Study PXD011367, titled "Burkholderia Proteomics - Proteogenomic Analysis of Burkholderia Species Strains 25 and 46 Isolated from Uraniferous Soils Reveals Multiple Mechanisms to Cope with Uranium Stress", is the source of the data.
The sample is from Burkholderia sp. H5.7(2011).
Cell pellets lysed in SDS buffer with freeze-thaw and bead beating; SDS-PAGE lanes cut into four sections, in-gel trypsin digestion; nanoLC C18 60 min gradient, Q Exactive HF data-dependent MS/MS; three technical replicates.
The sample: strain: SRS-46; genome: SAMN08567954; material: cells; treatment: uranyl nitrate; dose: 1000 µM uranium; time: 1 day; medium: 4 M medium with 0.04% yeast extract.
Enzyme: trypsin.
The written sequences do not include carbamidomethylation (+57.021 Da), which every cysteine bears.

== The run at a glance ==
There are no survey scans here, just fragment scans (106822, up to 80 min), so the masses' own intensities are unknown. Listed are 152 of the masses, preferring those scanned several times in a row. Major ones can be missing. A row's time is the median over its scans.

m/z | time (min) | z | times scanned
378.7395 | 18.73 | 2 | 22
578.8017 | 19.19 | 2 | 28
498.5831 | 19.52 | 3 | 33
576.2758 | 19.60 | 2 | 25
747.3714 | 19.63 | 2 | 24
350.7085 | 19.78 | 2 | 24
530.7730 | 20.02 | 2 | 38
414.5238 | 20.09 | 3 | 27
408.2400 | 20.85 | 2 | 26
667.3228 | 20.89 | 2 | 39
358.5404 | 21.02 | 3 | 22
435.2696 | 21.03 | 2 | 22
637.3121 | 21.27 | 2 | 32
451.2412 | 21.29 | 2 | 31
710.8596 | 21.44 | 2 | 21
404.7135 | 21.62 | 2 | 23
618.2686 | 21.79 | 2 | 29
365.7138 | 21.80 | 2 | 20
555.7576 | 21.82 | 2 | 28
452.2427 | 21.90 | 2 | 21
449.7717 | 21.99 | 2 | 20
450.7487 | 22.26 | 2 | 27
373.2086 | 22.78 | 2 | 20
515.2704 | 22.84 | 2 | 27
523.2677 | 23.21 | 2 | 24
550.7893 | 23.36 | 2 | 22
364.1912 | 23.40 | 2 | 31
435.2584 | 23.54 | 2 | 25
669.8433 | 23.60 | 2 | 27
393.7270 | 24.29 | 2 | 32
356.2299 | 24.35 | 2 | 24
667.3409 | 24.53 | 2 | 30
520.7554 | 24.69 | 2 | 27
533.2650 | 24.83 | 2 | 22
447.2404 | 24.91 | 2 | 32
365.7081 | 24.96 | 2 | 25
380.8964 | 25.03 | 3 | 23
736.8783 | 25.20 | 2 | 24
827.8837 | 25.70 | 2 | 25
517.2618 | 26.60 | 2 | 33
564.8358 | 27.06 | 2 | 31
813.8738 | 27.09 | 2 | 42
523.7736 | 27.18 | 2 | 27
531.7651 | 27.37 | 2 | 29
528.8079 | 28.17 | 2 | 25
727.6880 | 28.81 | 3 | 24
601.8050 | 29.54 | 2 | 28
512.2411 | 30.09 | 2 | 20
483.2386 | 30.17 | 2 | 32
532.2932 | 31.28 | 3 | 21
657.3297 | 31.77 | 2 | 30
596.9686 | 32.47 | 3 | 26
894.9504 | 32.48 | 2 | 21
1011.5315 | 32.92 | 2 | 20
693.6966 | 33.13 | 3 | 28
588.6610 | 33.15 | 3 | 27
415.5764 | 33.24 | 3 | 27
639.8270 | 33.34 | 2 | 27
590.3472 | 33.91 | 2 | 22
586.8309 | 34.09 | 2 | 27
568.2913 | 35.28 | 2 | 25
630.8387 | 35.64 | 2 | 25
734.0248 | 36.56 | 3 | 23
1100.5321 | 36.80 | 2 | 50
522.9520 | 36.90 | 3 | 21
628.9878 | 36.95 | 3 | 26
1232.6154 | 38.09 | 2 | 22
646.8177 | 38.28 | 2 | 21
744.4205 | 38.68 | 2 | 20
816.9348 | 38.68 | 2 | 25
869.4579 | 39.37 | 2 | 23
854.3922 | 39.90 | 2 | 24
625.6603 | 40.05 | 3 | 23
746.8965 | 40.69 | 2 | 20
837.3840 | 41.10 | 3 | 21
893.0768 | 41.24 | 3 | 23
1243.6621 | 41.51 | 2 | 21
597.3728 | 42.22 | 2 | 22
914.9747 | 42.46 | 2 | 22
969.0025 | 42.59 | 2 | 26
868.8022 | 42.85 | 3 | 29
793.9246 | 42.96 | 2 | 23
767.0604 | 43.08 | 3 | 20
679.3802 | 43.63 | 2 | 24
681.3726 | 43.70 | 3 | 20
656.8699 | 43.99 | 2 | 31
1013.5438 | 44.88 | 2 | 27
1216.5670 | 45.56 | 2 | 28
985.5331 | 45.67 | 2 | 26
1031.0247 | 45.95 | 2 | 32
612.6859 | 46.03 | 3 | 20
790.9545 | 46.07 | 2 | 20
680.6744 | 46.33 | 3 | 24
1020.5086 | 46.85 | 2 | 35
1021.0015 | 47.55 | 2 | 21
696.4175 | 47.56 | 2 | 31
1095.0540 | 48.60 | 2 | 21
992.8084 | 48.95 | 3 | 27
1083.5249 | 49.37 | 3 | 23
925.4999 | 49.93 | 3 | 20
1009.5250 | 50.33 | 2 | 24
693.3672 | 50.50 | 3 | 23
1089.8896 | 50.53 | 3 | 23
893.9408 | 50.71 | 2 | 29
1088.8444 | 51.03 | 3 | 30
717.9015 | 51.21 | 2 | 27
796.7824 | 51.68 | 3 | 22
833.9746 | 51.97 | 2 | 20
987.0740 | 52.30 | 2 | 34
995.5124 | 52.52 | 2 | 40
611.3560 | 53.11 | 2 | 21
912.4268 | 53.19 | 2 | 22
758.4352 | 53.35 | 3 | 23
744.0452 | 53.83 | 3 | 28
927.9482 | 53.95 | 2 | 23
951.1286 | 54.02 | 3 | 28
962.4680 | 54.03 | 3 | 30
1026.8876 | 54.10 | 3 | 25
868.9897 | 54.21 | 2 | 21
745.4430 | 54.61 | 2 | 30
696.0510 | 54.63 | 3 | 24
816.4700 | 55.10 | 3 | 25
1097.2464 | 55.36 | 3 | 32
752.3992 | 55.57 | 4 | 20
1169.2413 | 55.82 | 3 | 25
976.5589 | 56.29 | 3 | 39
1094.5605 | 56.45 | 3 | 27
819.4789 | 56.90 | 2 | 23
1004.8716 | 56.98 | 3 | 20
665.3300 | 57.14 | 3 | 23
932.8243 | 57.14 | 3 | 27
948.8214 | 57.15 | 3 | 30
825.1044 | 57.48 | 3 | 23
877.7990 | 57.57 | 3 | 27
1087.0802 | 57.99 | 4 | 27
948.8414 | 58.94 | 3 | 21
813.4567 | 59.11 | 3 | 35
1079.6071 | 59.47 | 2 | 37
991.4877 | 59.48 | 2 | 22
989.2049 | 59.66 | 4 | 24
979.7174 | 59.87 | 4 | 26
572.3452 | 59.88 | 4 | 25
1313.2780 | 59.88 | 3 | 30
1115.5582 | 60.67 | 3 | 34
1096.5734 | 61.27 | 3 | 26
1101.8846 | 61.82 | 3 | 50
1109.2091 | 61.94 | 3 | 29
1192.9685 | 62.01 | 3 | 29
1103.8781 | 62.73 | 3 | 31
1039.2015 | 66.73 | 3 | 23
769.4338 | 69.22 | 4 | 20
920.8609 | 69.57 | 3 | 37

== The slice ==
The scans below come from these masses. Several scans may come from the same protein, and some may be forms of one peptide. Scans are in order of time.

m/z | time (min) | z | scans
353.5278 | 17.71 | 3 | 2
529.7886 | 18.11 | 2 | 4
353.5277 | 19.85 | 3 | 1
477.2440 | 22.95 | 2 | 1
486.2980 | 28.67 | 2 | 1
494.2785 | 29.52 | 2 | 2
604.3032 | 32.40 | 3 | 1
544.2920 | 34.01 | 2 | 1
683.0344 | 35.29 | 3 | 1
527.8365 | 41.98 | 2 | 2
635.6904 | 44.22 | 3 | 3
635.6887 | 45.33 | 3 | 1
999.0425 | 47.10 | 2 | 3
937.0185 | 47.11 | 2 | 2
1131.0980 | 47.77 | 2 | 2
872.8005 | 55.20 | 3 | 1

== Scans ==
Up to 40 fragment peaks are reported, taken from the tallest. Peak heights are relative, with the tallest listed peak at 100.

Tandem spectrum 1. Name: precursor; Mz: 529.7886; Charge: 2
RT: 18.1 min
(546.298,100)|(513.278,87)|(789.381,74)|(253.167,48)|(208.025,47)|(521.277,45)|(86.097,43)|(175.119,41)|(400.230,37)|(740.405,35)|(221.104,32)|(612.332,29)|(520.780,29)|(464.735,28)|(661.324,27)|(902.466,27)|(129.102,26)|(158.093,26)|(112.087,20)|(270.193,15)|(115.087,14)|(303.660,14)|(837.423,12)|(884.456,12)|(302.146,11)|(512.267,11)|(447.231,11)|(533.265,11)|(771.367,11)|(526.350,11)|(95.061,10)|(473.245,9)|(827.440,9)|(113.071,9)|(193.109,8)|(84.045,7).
Shortlist:
  LRQDVQSGR - confident
Explained peaks: [(84.045, "immonium Q-NH3"), (86.097, "immonium L/I"), (112.087, "immonium R-NH3"), (158.093, "y1-NH3+"), (175.119, "y1+"), (253.167, "b2-NH3+"), (270.193, "b2+"), (302.146, "y3-NH3+"), (447.231, "y4+"), (464.735, "y8-NH3++"), (473.245, "y8++"), (513.278, "b4+"), (520.780, "p-H2O++"), (521.277, "p-NH3++"), (546.298, "y5+"), (661.324, "y6+"), (740.405, "b6+"), (771.367, "y7-H2O+"), (789.381, "y7+"), (827.440, "b7+"), (884.456, "b8+")]

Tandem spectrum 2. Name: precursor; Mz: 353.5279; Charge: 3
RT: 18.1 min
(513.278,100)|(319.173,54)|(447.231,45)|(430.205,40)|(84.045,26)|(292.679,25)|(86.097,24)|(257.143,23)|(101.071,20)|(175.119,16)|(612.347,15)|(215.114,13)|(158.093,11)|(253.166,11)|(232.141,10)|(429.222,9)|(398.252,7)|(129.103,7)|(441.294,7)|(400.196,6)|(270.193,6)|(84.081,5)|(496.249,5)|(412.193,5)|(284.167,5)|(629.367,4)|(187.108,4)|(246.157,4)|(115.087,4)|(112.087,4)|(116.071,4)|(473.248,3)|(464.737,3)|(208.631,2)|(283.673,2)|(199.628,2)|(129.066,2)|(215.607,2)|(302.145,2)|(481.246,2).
The same neutral mass as scan 1, at another charge and at about the same time. Recurring here: that scan's b2+, b4+, y1+, y4+ and y8++.
Shortlist:
  LRQDVQSGR - confident
Explained peaks: [(84.045, "immonium Q-NH3"), (86.097, "immonium L/I"), (101.071, "immonium Q"), (112.087, "immonium R-NH3"), (158.093, "y1-NH3+"), (175.119, "y1+"), (199.628, "b3++"), (215.114, "y2-NH3+"), (215.607, "y4-NH3++"), (232.141, "y2+"), (253.166, "b2-NH3+"), (257.143, "b4++"), (270.193, "b2+"), (302.145, "y3-NH3+"), (319.173, "y3+"), (398.252, "b3+"), (400.196, "internal RQD"), (429.222, "y4-H2O+"), (430.205, "y4-NH3+"), (447.231, "y4+"), (464.737, "y8-NH3++"), (473.248, "y8++"), (496.249, "b4-NH3+"), (513.278, "b4+"), (612.347, "b5+")]

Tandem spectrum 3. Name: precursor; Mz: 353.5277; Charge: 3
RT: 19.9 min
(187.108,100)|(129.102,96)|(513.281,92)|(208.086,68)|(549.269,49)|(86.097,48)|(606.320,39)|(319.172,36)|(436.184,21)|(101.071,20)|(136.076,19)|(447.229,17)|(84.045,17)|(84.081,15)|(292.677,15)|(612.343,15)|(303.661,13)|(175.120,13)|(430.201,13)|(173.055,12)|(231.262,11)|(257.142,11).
Same precursor as scan 2, but 2 min later. The peaks in common include that scan's b4+, b4++, b5+, y1+, y3+ and y4+.
Shortlist:
  LRQDVQSGR - confident
Explained peaks: [(84.045, "immonium Q-NH3"), (86.097, "immonium L/I"), (101.071, "immonium Q"), (175.120, "y1+"), (257.142, "b4++"), (319.172, "y3+"), (430.201, "y4-NH3+"), (447.229, "y4+"), (513.281, "b4+"), (612.343, "b5+")]

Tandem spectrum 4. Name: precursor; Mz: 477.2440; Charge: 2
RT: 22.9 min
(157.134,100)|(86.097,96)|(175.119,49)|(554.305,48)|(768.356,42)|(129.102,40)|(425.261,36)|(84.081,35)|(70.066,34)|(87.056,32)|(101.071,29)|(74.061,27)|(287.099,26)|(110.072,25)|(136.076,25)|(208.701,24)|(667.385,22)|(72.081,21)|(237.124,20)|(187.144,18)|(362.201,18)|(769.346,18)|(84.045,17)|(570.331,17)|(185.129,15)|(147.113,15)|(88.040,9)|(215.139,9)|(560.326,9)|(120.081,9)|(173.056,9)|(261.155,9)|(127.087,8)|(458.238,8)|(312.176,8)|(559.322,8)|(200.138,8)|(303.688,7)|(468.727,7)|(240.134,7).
Shortlist:
  DGNLELHR - confident
Explained peaks: [(84.045, "immonium E-H2O"), (86.097, "immonium L/I"), (87.056, "immonium N"), (88.040, "a1+"), (110.072, "immonium H"), (173.056, "b2+"), (175.119, "y1+"), (287.099, "b3+"), (312.176, "y2+"), (425.261, "y3+"), (468.727, "p-NH3++"), (554.305, "y4+"), (667.385, "y5+")]

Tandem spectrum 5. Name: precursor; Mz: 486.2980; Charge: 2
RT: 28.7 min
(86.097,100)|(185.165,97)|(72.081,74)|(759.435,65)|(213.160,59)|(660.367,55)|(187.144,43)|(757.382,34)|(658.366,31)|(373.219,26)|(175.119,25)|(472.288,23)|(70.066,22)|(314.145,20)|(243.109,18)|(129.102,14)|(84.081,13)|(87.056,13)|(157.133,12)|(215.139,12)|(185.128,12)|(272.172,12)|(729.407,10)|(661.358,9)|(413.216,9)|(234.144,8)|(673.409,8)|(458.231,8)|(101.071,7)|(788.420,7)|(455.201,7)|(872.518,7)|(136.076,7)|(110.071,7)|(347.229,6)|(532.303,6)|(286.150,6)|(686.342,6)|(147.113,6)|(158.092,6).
Shortlist:
  VLVGANAISK - confident
Explained peaks: [(72.081, "immonium V"), (84.081, "immonium K-NH3"), (86.097, "immonium L/I"), (87.056, "immonium N"), (129.102, "y1-H2O+"), (147.113, "y1+"), (157.133, "internal AI-CO"), (185.128, "internal AI"), (185.165, "a2+"), (213.160, "b2+"), (234.144, "y2+"), (243.109, "internal GAN"), (314.145, "internal GANA"), (347.229, "y3+"), (532.303, "y5+"), (660.367, "y7+"), (759.435, "y8+"), (872.518, "y9+")]

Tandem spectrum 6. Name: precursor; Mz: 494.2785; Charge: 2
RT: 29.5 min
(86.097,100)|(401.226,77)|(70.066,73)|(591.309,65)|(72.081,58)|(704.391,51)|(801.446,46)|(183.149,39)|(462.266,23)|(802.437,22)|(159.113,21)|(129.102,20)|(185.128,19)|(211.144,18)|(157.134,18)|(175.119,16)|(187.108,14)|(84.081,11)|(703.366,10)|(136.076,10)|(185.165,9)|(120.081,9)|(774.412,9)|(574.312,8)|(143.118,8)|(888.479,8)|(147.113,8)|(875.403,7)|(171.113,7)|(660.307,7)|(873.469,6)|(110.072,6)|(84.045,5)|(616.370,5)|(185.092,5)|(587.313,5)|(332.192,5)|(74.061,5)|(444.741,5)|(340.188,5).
Shortlist:
  VSPLESSIR - confident
Explained peaks: [(70.066, "immonium P"), (72.081, "immonium V"), (84.045, "immonium E-H2O"), (86.097, "immonium L/I"), (159.113, "a2+"), (175.119, "y1+"), (183.149, "internal PL-CO"), (185.092, "internal SP"), (187.108, "b2+"), (211.144, "internal PL"), (340.188, "internal PLE"), (401.226, "y7++"), (444.741, "y8++"), (462.266, "y4+"), (591.309, "y5+"), (704.391, "y6+"), (801.446, "y7+"), (888.479, "y8+")]

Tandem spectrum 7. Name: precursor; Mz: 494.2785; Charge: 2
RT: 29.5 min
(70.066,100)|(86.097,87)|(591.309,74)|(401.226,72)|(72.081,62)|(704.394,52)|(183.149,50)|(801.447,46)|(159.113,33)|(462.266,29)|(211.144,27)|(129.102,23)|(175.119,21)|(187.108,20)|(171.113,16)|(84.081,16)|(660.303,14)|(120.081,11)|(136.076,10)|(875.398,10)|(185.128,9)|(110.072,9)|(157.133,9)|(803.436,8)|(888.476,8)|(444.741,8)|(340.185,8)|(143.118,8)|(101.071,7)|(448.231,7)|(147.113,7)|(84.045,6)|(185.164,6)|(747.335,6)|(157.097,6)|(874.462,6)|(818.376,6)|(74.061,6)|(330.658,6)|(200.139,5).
The same precursor as scan 6 and at about the same time. Shared peaks include that scan's y1+, y4+, y5+, y6+, y7+, y7++, y8+ and y8++.
Shortlist:
  VSPLESSIR - confident
Explained peaks: [(70.066, "immonium P"), (72.081, "immonium V"), (84.045, "immonium E-H2O"), (86.097, "immonium L/I"), (159.113, "a2+"), (175.119, "y1+"), (183.149, "internal PL-CO"), (187.108, "b2+"), (211.144, "internal PL"), (340.185, "internal PLE"), (401.226, "y7++"), (444.741, "y8++"), (462.266, "y4+"), (591.309, "y5+"), (704.394, "y6+"), (801.447, "y7+"), (888.476, "y8+")]

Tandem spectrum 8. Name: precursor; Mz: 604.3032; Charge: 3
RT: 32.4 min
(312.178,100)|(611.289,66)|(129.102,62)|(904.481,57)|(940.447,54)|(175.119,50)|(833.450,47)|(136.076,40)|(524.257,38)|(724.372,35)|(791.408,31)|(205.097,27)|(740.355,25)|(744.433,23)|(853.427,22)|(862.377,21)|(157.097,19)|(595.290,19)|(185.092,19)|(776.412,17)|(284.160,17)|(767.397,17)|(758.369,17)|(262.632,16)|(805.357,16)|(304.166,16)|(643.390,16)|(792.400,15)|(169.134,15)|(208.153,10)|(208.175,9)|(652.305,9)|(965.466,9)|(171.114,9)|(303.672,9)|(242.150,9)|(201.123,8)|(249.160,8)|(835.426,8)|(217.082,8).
Shortlist:
  SPVNTSATISEISPDHR - confident
Explained peaks: [(157.097, "a2+"), (175.119, "y1+"), (185.092, "b2+"), (201.123, "internal IS"), (217.082, "internal SE"), (262.632, "y4++"), (284.160, "b3+"), (312.178, "y2+"), (524.257, "y4+"), (611.289, "y5+"), (724.372, "y6+"), (740.355, "b8-H2O+"), (758.369, "b8+"), (940.447, "y8+")]

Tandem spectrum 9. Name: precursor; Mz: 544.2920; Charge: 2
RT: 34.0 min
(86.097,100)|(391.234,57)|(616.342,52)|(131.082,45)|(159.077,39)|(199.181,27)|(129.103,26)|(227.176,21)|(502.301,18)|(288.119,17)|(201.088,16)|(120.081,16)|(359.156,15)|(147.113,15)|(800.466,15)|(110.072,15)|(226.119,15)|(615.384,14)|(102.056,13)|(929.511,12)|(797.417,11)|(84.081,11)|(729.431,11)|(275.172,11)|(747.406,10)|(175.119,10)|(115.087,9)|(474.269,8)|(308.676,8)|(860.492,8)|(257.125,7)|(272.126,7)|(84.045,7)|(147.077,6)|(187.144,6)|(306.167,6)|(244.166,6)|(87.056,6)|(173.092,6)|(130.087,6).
Shortlist:
  SAEALPQPFK - confident
Explained peaks: [(84.045, "immonium E-H2O"), (84.081, "immonium K-NH3"), (86.097, "immonium L/I"), (102.056, "immonium E"), (120.081, "immonium F"), (129.103, "y1-H2O+"), (130.087, "y1-NH3+"), (131.082, "a2+"), (147.113, "y1+"), (159.077, "b2+"), (173.092, "internal AE-CO"), (201.088, "internal AE"), (226.119, "internal PQ"), (272.126, "internal AEA"), (288.119, "b3+"), (308.676, "y5++"), (359.156, "b4+"), (391.234, "y3+"), (616.342, "y5+"), (729.431, "y6+"), (800.466, "y7+"), (929.511, "y8+")]

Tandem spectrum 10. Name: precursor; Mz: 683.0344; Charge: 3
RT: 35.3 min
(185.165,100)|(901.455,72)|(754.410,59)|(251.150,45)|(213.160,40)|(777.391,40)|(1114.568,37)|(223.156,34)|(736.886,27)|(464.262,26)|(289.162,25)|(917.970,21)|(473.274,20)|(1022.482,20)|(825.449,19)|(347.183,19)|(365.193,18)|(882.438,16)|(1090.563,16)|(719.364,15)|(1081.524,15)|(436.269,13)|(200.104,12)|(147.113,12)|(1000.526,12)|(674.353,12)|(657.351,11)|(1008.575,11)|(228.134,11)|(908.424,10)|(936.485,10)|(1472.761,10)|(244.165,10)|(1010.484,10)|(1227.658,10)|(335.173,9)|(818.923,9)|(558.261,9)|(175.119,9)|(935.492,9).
Shortlist:
  LVAGAYPVWHQAPPSPTQK - confident
Explained peaks: [(147.113, "y1+"), (185.165, "a2+"), (200.104, "internal QA"), (213.160, "b2+"), (228.134, "y4-H2O++"), (473.274, "y4+"), (657.351, "y6+"), (719.364, "internal PVWHQA"), (736.886, "y13++"), (754.410, "y7+"), (825.449, "y8+"), (882.438, "y16++"), (917.970, "y17++"), (935.492, "y9-H2O+"), (936.485, "y9-NH3+"), (1090.563, "y10+"), (1472.761, "y13+")]

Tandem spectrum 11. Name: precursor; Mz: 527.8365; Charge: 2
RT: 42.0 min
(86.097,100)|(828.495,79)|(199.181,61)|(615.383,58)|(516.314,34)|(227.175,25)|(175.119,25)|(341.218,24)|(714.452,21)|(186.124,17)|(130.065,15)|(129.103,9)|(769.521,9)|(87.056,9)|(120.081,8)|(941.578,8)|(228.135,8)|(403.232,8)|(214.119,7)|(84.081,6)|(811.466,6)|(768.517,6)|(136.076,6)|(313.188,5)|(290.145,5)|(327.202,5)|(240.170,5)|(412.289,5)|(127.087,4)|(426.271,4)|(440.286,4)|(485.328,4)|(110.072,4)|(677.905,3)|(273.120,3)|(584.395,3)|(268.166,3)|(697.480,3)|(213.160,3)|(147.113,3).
Shortlist:
  LLNVVLIDR - confident
Explained peaks: [(86.097, "immonium L/I"), (87.056, "immonium N"), (175.119, "y1+"), (186.124, "internal NV-CO"), (199.181, "a2+"), (213.160, "internal VL"), (214.119, "internal NV"), (227.175, "b2+"), (228.135, "internal LN"), (273.120, "y2-NH3+"), (290.145, "y2+"), (313.188, "internal NVV"), (327.202, "internal LNV"), (341.218, "b3+"), (403.232, "y3+"), (412.289, "a4+"), (426.271, "internal LNVV"), (440.286, "b4+"), (516.314, "y4+"), (615.383, "y5+"), (714.452, "y6+"), (811.466, "y7-NH3+"), (828.495, "y7+"), (941.578, "y8+")]

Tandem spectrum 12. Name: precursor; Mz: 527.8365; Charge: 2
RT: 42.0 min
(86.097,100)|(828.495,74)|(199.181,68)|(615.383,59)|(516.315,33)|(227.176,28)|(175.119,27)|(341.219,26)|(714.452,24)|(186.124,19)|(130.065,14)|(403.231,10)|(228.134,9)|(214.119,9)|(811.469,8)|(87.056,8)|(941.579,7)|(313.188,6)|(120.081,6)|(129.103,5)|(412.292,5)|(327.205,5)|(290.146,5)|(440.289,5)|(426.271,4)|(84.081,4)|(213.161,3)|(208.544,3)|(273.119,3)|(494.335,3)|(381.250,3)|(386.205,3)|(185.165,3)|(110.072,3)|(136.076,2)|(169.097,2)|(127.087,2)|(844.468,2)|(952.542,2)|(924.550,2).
Same precursor as scan 11 and at about the same time. Recurring here: that scan's y1+, y2+, y3+, y4+, y5+, y6+, y7+ and y8+.
Shortlist:
  LLNVVLIDR - confident
Explained peaks: [(86.097, "immonium L/I"), (87.056, "immonium N"), (175.119, "y1+"), (185.165, "internal VL-CO"), (186.124, "internal NV-CO"), (199.181, "a2+"), (213.161, "internal VL"), (214.119, "internal NV"), (227.176, "b2+"), (228.134, "internal LN"), (273.119, "y2-NH3+"), (290.146, "y2+"), (313.188, "internal NVV"), (327.205, "internal LNV"), (341.219, "b3+"), (386.205, "y3-NH3+"), (403.231, "y3+"), (412.292, "a4+"), (426.271, "internal LNVV"), (440.289, "b4+"), (516.315, "y4+"), (615.383, "y5+"), (714.452, "y6+"), (811.469, "y7-NH3+"), (828.495, "y7+"), (924.550, "y8-NH3+"), (941.579, "y8+")]

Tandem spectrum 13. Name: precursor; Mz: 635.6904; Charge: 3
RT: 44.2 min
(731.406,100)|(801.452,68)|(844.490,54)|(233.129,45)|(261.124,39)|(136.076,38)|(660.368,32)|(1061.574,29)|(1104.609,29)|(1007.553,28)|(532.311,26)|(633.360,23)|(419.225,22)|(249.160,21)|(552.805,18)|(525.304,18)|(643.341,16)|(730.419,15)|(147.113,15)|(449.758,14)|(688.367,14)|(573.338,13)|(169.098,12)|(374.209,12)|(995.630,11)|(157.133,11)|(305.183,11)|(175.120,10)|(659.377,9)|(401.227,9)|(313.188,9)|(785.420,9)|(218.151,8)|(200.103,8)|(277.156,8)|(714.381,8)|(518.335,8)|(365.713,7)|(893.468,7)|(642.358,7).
Shortlist:
  LYKIDPAPYIAQLNSAK - tentative
  LYKIDPAPYLAQLNSAK - tentative
Explained peaks for the leading candidate: [(136.076, "immonium Y"), (147.113, "y1+"), (169.098, "internal PA"), (200.103, "internal AQ"), (218.151, "y2+"), (233.129, "internal PY-CO"), (249.160, "a2+"), (261.124, "internal PY"), (277.156, "b2+"), (305.183, "y3+"), (313.188, "internal IAQ"), (365.713, "b6++"), (374.209, "internal PYI"), (401.227, "b7++"), (419.225, "y4+"), (449.758, "b8++"), (518.335, "b4+"), (532.311, "y5+"), (552.805, "y10++"), (633.360, "b5+"), (642.358, "y6-H2O+"), (643.341, "y6-NH3+"), (660.368, "y6+"), (714.381, "y7-NH3+"), (730.419, "b6+"), (731.406, "y7+"), (801.452, "b7+"), (844.490, "y8+"), (1007.553, "y9+"), (1061.574, "b9+"), (1104.609, "y10+")]

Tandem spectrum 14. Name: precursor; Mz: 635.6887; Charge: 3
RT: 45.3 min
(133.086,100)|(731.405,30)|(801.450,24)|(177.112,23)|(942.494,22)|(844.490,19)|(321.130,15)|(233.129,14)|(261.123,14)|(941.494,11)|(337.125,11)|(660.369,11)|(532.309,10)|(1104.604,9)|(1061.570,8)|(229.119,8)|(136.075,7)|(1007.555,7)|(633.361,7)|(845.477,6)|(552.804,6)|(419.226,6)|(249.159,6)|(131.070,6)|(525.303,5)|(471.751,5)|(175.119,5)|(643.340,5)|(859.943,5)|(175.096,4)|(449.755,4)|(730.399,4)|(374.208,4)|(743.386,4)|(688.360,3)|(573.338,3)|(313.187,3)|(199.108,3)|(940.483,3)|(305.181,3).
Shortlist:
  LYKIDPAPYIAQLNSAK - tentative
  LYKIDPAPYLAQLNSAK - tentative
Explained peaks for the leading candidate: [(136.075, "immonium Y"), (249.159, "a2+"), (305.181, "y3+"), (313.187, "internal IAQ"), (374.208, "internal PYI"), (419.226, "y4+"), (449.755, "b8++"), (532.309, "y5+"), (552.804, "y10++"), (633.361, "b5+"), (643.340, "y6-NH3+"), (660.369, "y6+"), (731.405, "y7+"), (801.450, "b7+"), (844.490, "y8+"), (1007.555, "y9+"), (1061.570, "b9+"), (1104.604, "y10+")]

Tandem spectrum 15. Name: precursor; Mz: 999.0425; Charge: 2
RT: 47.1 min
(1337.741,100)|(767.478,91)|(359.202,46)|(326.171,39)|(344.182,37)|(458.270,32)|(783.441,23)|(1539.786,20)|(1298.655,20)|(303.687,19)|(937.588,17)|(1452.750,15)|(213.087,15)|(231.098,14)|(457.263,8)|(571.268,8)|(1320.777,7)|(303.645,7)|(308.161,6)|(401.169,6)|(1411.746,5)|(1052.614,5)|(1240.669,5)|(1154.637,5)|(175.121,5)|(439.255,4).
Shortlist:
  ETLLSDPSTDAVPLVVPSR via the M+1 peak - confident
Explained peaks: [(175.121, "y1+"), (213.087, "b2-H2O+"), (231.098, "b2+"), (326.171, "b3-H2O+"), (344.182, "b3+"), (359.202, "y3+"), (401.169, "internal DPST"), (439.255, "b4-H2O+"), (457.263, "b4+"), (458.270, "y4+"), (571.268, "internal PSTDAV"), (767.478, "y7+"), (937.588, "y9+"), (1052.614, "y10+"), (1240.669, "y12+"), (1337.741, "y13+"), (1452.750, "y14+"), (1539.786, "y15+")]

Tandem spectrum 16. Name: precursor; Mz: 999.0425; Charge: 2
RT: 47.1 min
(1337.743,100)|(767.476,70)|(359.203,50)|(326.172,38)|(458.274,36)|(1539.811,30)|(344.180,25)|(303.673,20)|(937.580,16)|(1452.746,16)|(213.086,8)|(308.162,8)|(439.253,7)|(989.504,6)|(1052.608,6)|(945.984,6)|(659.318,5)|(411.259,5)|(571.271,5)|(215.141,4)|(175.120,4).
Shortlist:
  ETLLSDPSTDAVPLVVPSR via the M+1 peak - confident
Explained peaks: [(175.120, "y1+"), (213.086, "b2-H2O+"), (326.172, "b3-H2O+"), (344.180, "b3+"), (359.203, "y3+"), (439.253, "b4-H2O+"), (458.274, "y4+"), (571.271, "internal PSTDAV"), (659.318, "b6+"), (767.476, "y7+"), (937.580, "y9+"), (1052.608, "y10+"), (1337.743, "y13+"), (1452.746, "y14+"), (1539.811, "y15+")]

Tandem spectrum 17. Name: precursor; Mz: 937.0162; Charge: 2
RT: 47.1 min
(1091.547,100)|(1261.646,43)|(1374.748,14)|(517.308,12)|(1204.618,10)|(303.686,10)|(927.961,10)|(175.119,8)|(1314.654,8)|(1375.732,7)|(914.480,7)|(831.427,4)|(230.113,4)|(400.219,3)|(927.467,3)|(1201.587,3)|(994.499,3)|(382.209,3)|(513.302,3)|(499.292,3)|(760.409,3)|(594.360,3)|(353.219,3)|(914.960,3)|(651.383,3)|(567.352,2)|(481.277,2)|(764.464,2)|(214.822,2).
Shortlist:
  VGLTQLGLPYAQDAGITR - confident
Explained peaks: [(175.119, "y1+"), (230.113, "internal TQ"), (353.219, "b4-H2O+"), (400.219, "internal GLTQ"), (481.277, "b5-H2O+"), (499.292, "b5+"), (517.308, "y5+"), (594.360, "b6-H2O+"), (651.383, "b7-H2O+"), (760.409, "y7+"), (764.464, "b8-H2O+"), (831.427, "y8+"), (994.499, "y9+"), (1091.547, "y10+"), (1204.618, "y11+"), (1261.646, "y12+"), (1374.748, "y13+")]

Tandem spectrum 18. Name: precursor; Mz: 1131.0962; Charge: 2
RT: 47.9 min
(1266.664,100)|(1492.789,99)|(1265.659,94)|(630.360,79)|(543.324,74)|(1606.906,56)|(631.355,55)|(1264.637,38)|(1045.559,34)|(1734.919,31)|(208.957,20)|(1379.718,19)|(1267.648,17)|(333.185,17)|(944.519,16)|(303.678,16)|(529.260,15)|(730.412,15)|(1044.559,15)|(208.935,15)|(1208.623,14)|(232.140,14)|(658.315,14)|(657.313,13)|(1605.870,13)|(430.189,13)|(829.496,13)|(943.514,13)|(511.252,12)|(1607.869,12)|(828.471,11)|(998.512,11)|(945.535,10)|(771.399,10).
Shortlist:
  AAVDTAQINLGYTDVVSPITGR - fairly confident
Explained peaks: [(232.140, "y2+"), (333.185, "y3+"), (511.252, "b6-H2O+"), (529.260, "b6+"), (543.324, "y5+"), (630.360, "y6+"), (657.313, "b7+"), (828.471, "y8+"), (943.514, "y9+"), (1044.559, "y10+"), (1264.637, "y12+")]

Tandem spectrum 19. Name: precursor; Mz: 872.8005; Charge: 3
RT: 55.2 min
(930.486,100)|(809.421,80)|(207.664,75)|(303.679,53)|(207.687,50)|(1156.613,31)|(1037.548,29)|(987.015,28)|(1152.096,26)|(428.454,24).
Shortlist:
  AELTQTILEGFFPQVDAAARPVSR - tentative
Explained peaks: [(809.421, "y15++"), (930.486, "y17++"), (987.015, "y18++"), (1037.548, "y19++"), (1152.096, "y21++")]

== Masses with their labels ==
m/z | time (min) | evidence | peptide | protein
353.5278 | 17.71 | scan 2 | LRQDVQSGR | Efflux transporter periplasmic adaptor subunit (A0A1R1JDT9)
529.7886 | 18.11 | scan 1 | LRQDVQSGR | Efflux transporter periplasmic adaptor subunit (A0A1R1JDT9)
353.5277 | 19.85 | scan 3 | LRQDVQSGR | Efflux transporter periplasmic adaptor subunit (A0A1R1JDT9)
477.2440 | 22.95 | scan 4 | DGNLELHR | Hsp70 family protein (A0AAQ0FF61)
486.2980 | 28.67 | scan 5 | VLVGANAISK | Efflux transporter periplasmic adaptor subunit (A0A1R1JDT9)
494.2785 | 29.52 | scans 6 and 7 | VSPLESSIR | Hsp70 family protein (A0AAQ0FF61)
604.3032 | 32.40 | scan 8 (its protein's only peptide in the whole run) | SPVNTSATISEISPDHR | Cytochrome C biogenesis protein ResB (A0A2S8IPV5) (rests on one peptide)
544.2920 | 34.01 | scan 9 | SAEALPQPFK | Acyltransferase (A0A107GFM0)
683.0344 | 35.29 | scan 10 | LVAGAYPVWHQAPPSPTQK | Acyltransferase (A0A107GFM0)
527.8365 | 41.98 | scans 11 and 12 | LLNVVLIDR | Acyltransferase (A0A107GFM0)
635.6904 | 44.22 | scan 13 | LYKIDPAPYIAQLNSAK (I or L uncertain) | Efflux transporter periplasmic adaptor subunit (A0A1R1JDT9)
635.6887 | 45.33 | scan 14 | LYKIDPAPYIAQLNSAK (I or L uncertain) | Efflux transporter periplasmic adaptor subunit (A0A1R1JDT9)
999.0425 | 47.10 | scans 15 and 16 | ETLLSDPSTDAVPLVVPSR via the M+1 peak | Hsp70 family protein (A0AAQ0FF61)
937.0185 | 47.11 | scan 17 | VGLTQLGLPYAQDAGITR | Hsp70 family protein (A0AAQ0FF61)
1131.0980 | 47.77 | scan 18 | AAVDTAQINLGYTDVVSPITGR | Efflux transporter periplasmic adaptor subunit (A0A1R1JDT9)
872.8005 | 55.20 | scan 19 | AELTQTILEGFFPQVDAAARPVSR (uncertain) | Hsp70 family protein (A0AAQ0FF61), if the peptide is right

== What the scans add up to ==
- Scans 1, 2, 3, 5, 13, 14 and 18: 4 peptides of Efflux transporter periplasmic adaptor subunit (BW685_10655, A0A1R1JDT9, Burkholderia ubonensis). These scans cover residues 90-106, 128-137, 159-180 and 223-231 of its 428 residues.
- Scans 4, 6, 7, 15, 16 and 17: 4 peptides of Hsp70 family protein (DPR02_06280, A0AAQ0FF61, Burkholderia cepacia). These scans cover residues 129-137, 240-247, 297-315 and 357-374 of its 613 residues. Scan 19 may belong here too.
- Scans 9, 10, 11 and 12: 3 peptides of Acyltransferase (WL73_32990, A0A107GFM0, Burkholderia ubonensis). These scans cover residues 18-36, 85-93 and 129-138 of its 214 residues.